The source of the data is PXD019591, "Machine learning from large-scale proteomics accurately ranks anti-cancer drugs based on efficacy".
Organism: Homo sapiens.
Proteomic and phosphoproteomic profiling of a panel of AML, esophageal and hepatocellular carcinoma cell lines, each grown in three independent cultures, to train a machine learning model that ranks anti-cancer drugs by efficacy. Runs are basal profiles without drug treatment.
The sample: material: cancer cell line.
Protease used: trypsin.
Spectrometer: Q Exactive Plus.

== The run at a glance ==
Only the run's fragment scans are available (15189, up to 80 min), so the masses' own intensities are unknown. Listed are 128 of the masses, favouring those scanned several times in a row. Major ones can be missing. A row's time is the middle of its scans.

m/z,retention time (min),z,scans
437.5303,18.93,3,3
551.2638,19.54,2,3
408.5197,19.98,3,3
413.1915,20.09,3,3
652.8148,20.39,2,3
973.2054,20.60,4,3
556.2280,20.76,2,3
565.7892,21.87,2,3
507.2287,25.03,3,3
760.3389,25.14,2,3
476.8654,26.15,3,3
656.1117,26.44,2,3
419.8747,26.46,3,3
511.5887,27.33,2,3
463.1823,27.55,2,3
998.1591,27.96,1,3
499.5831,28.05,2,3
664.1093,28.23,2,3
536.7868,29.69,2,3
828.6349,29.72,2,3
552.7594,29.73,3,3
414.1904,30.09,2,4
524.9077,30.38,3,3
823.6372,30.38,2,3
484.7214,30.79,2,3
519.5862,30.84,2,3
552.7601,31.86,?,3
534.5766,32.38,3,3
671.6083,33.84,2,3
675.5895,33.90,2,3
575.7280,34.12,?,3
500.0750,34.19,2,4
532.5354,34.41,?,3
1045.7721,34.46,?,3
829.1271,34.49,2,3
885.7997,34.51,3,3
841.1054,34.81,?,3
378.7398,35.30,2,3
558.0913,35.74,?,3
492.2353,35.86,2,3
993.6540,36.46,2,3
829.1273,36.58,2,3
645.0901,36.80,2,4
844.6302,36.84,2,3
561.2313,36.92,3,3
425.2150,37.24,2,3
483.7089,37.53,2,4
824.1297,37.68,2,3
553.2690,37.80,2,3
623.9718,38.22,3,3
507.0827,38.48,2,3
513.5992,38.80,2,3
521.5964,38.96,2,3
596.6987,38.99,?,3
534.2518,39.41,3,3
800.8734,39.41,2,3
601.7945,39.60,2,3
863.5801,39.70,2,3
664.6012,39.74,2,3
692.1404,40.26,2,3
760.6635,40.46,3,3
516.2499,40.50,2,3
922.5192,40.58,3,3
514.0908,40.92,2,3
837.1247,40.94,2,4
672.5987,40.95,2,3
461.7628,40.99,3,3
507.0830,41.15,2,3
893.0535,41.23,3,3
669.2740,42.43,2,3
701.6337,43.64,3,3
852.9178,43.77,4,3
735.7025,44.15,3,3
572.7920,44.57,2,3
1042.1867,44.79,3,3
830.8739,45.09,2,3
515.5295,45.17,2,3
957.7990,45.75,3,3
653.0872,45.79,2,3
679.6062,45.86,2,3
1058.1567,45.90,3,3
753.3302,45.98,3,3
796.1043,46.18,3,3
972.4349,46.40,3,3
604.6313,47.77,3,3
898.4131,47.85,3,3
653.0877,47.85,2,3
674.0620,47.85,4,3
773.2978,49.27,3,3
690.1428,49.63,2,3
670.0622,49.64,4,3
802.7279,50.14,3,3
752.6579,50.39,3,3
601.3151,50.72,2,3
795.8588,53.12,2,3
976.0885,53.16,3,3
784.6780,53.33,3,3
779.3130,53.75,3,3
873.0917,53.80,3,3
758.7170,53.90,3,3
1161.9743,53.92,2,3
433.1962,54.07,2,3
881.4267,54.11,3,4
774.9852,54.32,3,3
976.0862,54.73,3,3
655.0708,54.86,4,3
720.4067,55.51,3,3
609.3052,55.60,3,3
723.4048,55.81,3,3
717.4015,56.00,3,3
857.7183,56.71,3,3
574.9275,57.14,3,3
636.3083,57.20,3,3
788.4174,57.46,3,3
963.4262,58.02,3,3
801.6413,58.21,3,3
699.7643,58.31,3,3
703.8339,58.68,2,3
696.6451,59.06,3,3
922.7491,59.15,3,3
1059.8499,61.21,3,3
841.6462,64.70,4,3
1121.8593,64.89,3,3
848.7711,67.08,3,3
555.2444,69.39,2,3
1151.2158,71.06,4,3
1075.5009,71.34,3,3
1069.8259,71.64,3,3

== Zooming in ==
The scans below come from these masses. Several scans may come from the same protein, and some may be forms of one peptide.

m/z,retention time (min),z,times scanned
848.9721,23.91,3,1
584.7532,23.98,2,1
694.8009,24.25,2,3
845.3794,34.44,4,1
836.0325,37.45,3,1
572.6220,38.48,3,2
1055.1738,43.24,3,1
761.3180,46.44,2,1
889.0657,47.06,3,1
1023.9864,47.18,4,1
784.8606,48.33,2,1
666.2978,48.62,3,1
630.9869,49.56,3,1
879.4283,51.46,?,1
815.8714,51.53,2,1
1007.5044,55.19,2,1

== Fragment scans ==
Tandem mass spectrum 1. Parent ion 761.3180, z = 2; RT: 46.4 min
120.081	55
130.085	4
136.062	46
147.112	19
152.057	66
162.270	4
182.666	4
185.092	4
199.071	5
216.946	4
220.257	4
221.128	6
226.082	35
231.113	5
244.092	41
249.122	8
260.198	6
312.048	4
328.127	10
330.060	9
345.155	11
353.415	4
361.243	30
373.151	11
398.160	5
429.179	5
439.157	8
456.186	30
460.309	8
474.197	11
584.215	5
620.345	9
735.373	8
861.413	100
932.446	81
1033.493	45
Ranking:
  ENFTAGS(+79.97)DC(+57.02)VTLK, very high
From: Protein FAM110C (FAM110C, Q1W6H9)
Identified fragments:
120.081 imm. F
130.085 y1-NH3+
147.112 y1+
221.128 int(FT-CO)
226.082 b2-H2O+
231.113 int(FT-H2O)
244.092 b2+
249.122 int(FT)
260.198 y2+
361.243 y3+
373.151 b3-H2O+
460.309 y4+
474.197 b4-H2O+
620.345 y5+
735.373 y6+
861.413 y8-H3PO4+
932.446 y9-H3PO4+
1033.493 y10-H3PO4+

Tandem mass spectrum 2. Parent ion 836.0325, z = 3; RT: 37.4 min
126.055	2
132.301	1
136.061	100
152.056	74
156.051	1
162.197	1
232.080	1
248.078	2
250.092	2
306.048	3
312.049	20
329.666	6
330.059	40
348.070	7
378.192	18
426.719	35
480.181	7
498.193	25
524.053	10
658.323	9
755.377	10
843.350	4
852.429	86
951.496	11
Ranking:
  GGS(+79.97)EGQPESSTASNSVVPPPQGGSGR, very low
  GGSEGQPESSTASNS(+79.97)VVPPPQGGSGR, very low
  GGSEGQPESSTAS(+79.97)NSVVPPPQGGSGR, very low
  GGSEGQPES(+79.97)STASNSVVPPPQGGSGR, very low
From: NHS-like protein 3 (NHSL3, Q9P206), if the peptide is right
Identified fragments for the leading candidate:
329.666 y7++
378.192 y8++
426.719 y9++
498.193 b6-H3PO4+
658.323 y7+
755.377 y8+
852.429 y9+
951.496 y10+

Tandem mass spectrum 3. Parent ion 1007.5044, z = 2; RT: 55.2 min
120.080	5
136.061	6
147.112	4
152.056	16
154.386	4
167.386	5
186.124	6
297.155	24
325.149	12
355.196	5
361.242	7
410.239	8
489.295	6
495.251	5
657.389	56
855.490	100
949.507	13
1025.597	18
Ranking:
  SPAS(+79.97)PLNNQGIPTPAQLTK, low
  S(+79.97)PASPLNNQGIPTPAQLTK, low
From: BTB/POZ domain-containing protein KCTD1 (KCTD1, Q719H9)
Identified fragments for the leading candidate:
147.112 y1+
297.155 int(PAQ)
325.149 b4-H3PO4+
361.242 y3+
410.239 int(PAQL)
489.295 y4+
495.251 int(PTPAQ)
657.389 y6+
855.490 y8+
1025.597 y10+

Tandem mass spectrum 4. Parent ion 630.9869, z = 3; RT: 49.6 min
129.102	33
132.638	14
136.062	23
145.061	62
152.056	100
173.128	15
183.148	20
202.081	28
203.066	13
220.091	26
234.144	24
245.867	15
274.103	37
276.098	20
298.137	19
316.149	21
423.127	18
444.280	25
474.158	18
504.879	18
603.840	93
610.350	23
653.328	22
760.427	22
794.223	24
Ranking:
  SGEISLPIKEEPS(+79.97)PISK, high
From: Myocardin-related transcription factor B (MRTFB, Q9ULH7)
Identified fragments:
129.102 y1-H2O+
145.061 b2+
234.144 y2+
274.103 b3+
444.280 y4+
603.840 y11-H3PO4++
610.350 y6-H3PO4+
760.427 y14-H3PO4++

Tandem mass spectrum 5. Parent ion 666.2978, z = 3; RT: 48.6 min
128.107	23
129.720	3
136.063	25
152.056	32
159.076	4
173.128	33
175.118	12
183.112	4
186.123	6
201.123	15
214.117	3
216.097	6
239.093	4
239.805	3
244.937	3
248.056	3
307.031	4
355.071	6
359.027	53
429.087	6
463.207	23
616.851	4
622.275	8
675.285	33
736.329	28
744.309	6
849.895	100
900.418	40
Ranking:
  VTGGLLDRLDDS(+79.97)PDQC(+57.02)R, very high
From: Ankyrin-3 (ANK3, Q12955)
Identified fragments:
159.076 int(TG)
173.128 a2+
175.118 y1+
183.112 b2-H2O+
201.123 b2+
216.097 int(TGG)
463.207 y3+
622.275 y10-H3PO4++
675.285 y5+
736.329 y12-H3PO4++
744.309 y6-H3PO4+
849.895 y15-H3PO4++
900.418 y16-H3PO4++

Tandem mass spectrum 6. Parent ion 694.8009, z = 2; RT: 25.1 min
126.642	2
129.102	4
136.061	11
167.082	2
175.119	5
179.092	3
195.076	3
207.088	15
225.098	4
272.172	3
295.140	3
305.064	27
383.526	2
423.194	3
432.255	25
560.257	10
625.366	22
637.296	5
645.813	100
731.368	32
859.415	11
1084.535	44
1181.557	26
Ranking: none found

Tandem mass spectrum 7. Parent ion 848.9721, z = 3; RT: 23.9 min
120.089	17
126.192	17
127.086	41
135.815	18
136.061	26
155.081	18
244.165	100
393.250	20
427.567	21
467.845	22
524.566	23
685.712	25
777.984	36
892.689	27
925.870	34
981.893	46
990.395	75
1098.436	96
Ranking:
  GPSQEEEDNHS(+79.97)DEEDRAS(+79.97)EPK, very low
  GPS(+79.97)QEEEDNHSDEEDRAS(+79.97)EPK, very low
  GPS(+79.97)QEEEDNHS(+79.97)DEEDRASEPK, very low
From: Zinc finger CCCH domain-containing protein 18 (ZC3H18, Q86VM9), if the peptide is right
Identified fragments for the leading candidate:
127.086 a2+
155.081 b2+
244.165 y2+

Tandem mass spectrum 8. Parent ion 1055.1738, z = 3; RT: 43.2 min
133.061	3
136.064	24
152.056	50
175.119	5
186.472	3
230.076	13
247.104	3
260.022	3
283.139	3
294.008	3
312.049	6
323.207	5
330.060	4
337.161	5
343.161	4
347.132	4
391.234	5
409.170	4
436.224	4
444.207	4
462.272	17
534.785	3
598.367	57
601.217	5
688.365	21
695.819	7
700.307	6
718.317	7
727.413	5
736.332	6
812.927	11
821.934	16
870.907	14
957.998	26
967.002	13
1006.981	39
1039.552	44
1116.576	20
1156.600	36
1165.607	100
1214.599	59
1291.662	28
Ranking:
  YGGSVGSQPPPVAPEPGPVPSS(+79.97)PSQEPPTKR, low
  YGGSVGSQPPPVAPEPGPVPS(+79.97)SPSQEPPTKR, very low
From: UBX domain-containing protein 1 (UBXN1, Q04323), if the peptide is right
Identified fragments for the leading candidate:
175.119 y1+
347.132 b4-H2O+
391.234 int(PPPV)
462.272 int(PPPVA)
598.367 y5+
695.819 y12++
718.317 b8-H2O+
727.413 y6+
736.332 b8+
821.934 y16-H3PO4++
870.907 y16++
1039.552 y9+
1165.607 y23-H3PO4++
1214.599 y23++

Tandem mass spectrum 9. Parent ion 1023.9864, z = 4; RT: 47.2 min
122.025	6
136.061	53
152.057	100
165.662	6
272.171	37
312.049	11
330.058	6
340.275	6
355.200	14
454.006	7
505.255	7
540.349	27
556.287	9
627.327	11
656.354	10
Ranking:
  KLNLAPAATTSNEPSGNNPPTHLSLDPTNAENTASQS(+79.97)PR, low
  KLNLAPAATTSNEPSGNNPPTHLSLDPTNAENTAS(+79.97)QSPR, very low
From: Death domain-associated protein 6 (DAXX, Q9UER7), if the peptide is right
Identified fragments for the leading candidate:
272.171 y2+
540.349 b5+
556.287 y5-H3PO4+
627.327 y6-H3PO4+
656.354 b13++

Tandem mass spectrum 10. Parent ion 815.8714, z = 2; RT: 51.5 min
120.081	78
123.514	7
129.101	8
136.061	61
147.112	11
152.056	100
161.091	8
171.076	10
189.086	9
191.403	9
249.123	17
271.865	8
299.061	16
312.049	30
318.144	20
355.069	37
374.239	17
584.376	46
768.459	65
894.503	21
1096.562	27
Ranking:
  TSFTSDGS(+79.97)PSPLGGIK, high
From: 5'-3' exoribonuclease 2 (XRN2, Q9H0D6)
Identified fragments:
120.081 imm. F
129.101 y1-H2O+
147.112 y1+
161.091 a2+
171.076 b2-H2O+
189.086 b2+
249.123 int(FT)
318.144 b3-H2O+
374.239 y4+
584.376 y6+
768.459 y8+
894.503 y10-H3PO4+
1096.562 y12-H3PO4+

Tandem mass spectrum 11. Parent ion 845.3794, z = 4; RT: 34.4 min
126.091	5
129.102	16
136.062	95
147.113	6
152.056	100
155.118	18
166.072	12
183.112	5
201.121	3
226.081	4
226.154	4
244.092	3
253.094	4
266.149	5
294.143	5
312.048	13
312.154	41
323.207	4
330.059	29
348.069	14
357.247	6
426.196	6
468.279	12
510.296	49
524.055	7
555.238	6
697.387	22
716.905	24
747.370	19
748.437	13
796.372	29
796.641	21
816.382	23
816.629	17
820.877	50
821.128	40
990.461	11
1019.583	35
Ranking:
  S(+79.97)LENETLNKEEDC(+57.02)HS(+79.97)PTSKPPKPDQPLK, low
  S(+79.97)LENET(+79.97)LNKEEDC(+57.02)HSPTSKPPKPDQPLK, very low
From: Eukaryotic translation initiation factor 4B (EIF4B, P23588)
Identified fragments for the leading candidate:
129.102 y1-H2O+
147.113 y1+
183.112 b2-H3PO4+
253.094 a2+
312.154 b3-H3PO4+
323.207 int(KPP)
357.247 y3+
426.196 b4-H3PO4+
468.279 y4-NH3+
510.296 y9++
555.238 b9++
697.387 y6+
716.905 y13++
820.877 prec-H3PO4++++
821.128 prec-H3PO4++++ isotope
990.461 y25+++
1019.583 y9+

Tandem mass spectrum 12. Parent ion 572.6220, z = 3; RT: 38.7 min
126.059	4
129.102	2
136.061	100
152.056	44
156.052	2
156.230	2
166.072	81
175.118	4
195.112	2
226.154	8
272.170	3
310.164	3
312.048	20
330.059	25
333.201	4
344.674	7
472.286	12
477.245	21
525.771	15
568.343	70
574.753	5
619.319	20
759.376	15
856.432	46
Ranking:
  KPSVGVPPPAS(+79.97)PSYPR, very high
From: NHS-like protein 3 (NHSL3, Q9P206)
Identified fragments:
175.118 y1+
195.112 int(PP)
226.154 b2+
272.170 y2+
310.164 y5++
333.201 b7++
344.674 y6-H3PO4++
477.245 y9-H3PO4++
525.771 y10-H3PO4++
568.343 b6+
574.753 y10++
619.319 y5+
759.376 y7-H3PO4+
856.432 y8-H3PO4+

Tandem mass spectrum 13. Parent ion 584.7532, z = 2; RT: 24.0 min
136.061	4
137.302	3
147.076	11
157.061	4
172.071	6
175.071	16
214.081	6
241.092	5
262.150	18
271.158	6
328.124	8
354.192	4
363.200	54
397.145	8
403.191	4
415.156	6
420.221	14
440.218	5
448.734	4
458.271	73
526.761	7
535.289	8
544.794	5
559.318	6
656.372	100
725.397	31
Ranking:
  SSGNS(+79.97)PTPVSR, very high
From: BAG family molecular chaperone regulator 4 (BAG4, O95429)
Identified fragments:
147.076 a2+
157.061 b2-H2O+
172.071 int(GN)
175.071 b2+
214.081 b3-H2O+
262.150 y2+
271.158 y5-H2O++
328.124 b4-H2O+
363.200 y7-H3PO4++
415.156 b5-H3PO4+
420.221 y8-H3PO4++
448.734 y9-H3PO4++
458.271 y4+
559.318 y5+
656.372 y6+
725.397 y7-H3PO4+

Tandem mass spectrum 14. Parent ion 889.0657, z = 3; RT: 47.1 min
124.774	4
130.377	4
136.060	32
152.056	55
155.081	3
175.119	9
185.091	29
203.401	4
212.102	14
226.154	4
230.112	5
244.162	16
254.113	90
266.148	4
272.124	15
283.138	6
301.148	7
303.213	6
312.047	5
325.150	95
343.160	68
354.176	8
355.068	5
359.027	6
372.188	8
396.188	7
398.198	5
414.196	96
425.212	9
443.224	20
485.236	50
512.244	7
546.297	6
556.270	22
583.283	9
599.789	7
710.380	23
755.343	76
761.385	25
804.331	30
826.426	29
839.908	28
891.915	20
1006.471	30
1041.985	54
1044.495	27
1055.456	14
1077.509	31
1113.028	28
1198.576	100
Ranking:
  (+42.01)-AASAAAASAAAASAASGS(+79.97)PGPGEGSAGGEKR, moderate
  (+42.01)-AASAAAASAAAASAAS(+79.97)GSPGPGEGSAGGEKR, very low
  (+42.01)-AASAAAASAAAAS(+79.97)AASGSPGPGEGSAGGEKR, very low
From: Transcription intermediary factor 1-beta (TRIM28, Q13263)
Identified fragments for the leading candidate:
155.081 int(PG)
175.119 y1+
185.091 b2+
212.102 int(GPG)
230.112 int(ASA)
254.113 b3-H2O+
272.124 b3+
301.148 int(ASAA)
303.213 y2+
325.150 b4-H2O+
343.160 b4+
372.188 y8-H2O++
396.188 b5-H2O+
414.196 b5+
485.236 b6+
546.297 y5+
556.270 b7+
599.789 y13++
761.385 y8+
891.915 y21-H3PO4++
1006.471 y24-H3PO4++
1041.985 y25-H3PO4++
1044.495 y11+
1055.456 y24++
1077.509 y26-H3PO4++
1113.028 y27-H3PO4++
1198.576 y13+

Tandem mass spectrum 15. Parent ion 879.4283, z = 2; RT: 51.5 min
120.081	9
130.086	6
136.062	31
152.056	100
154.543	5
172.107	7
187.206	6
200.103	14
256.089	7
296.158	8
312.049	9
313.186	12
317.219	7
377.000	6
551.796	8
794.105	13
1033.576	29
Ranking:
  QAISGTS(+79.97)PVASSFQGIK, moderate
From: Breast cancer type 2 susceptibility protein (BRCA2, P51587), if the peptide is right
Identified fragments:
120.081 imm. F
130.086 y1-NH3+
172.107 a2+
200.103 b2+
296.158 b3-NH3+
313.186 b3+
317.219 y3+
551.796 y11-H3PO4++
1033.576 y10+

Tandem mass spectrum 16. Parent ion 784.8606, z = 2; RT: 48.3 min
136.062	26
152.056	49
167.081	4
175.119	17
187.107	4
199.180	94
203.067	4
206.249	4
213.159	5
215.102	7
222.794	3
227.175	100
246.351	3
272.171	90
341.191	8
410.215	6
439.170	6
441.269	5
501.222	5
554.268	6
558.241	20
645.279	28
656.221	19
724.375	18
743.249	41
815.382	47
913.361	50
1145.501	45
Ranking:
  LLVDSQGLSGC(+57.02)S(+79.97)PR, very high
From: SAM and SH3 domain-containing protein 1 (SASH1, O94885)
Identified fragments:
175.119 y1+
187.107 int(VD-CO)
199.180 a2+
203.067 int(DS)
213.159 int(LV)
215.102 int(VD)
227.175 b2+
272.171 y2+
341.191 y3-H3PO4+
439.170 y3+
441.269 b4+
501.222 y4-H3PO4+
558.241 y5-H3PO4+
645.279 y6-H3PO4+
656.221 y5+
743.249 y6+
815.382 y8-H3PO4+
913.361 y8+
1145.501 y11-H3PO4+

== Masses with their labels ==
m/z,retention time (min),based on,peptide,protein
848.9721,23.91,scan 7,GPSQEEEDNHS(+79.97)DEEDRAS(+79.97)EPK (only a guess),"ZC3H18, if the peptide is right"
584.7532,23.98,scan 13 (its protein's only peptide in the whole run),SSGNS(+79.97)PTPVSR,BAG4 (rests on one peptide)
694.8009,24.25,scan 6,no label,-
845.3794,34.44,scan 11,S(+79.97)LENETLNKEEDC(+57.02)HS(+79.97)PTSKPPKPDQPLK (site uncertain),EIF4B
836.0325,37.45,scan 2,GGS(+79.97)EGQPESSTASNSVVPPPQGGSGR (only a guess),"NHSL3, if the peptide is right"
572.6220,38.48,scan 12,KPSVGVPPPAS(+79.97)PSYPR,NHSL3
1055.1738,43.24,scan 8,YGGSVGSQPPPVAPEPGPVPSS(+79.97)PSQEPPTKR (only a guess),"UBXN1, if the peptide is right"
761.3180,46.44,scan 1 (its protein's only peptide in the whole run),ENFTAGS(+79.97)DC(+57.02)VTLK,FAM110C (rests on one peptide)
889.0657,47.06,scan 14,(+42.01)-AASAAAASAAAASAASGS(+79.97)PGPGEGSAGGEKR (site uncertain),TRIM28
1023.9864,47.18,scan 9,KLNLAPAATTSNEPSGNNPPTHLSLDPTNAENTASQS(+79.97)PR (uncertain),"DAXX, if the peptide is right"
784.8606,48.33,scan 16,LLVDSQGLSGC(+57.02)S(+79.97)PR,SASH1
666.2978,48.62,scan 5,VTGGLLDRLDDS(+79.97)PDQC(+57.02)R,ANK3
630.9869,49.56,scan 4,SGEISLPIKEEPS(+79.97)PISK,MRTFB
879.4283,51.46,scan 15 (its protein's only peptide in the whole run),QAISGTS(+79.97)PVASSFQGIK (uncertain),"BRCA2, if the peptide is right (rests on one peptide)"
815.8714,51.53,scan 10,TSFTSDGS(+79.97)PSPLGGIK,XRN2
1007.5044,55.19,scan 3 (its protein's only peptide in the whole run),SPAS(+79.97)PLNNQGIPTPAQLTK (site uncertain),KCTD1 (rests on one peptide)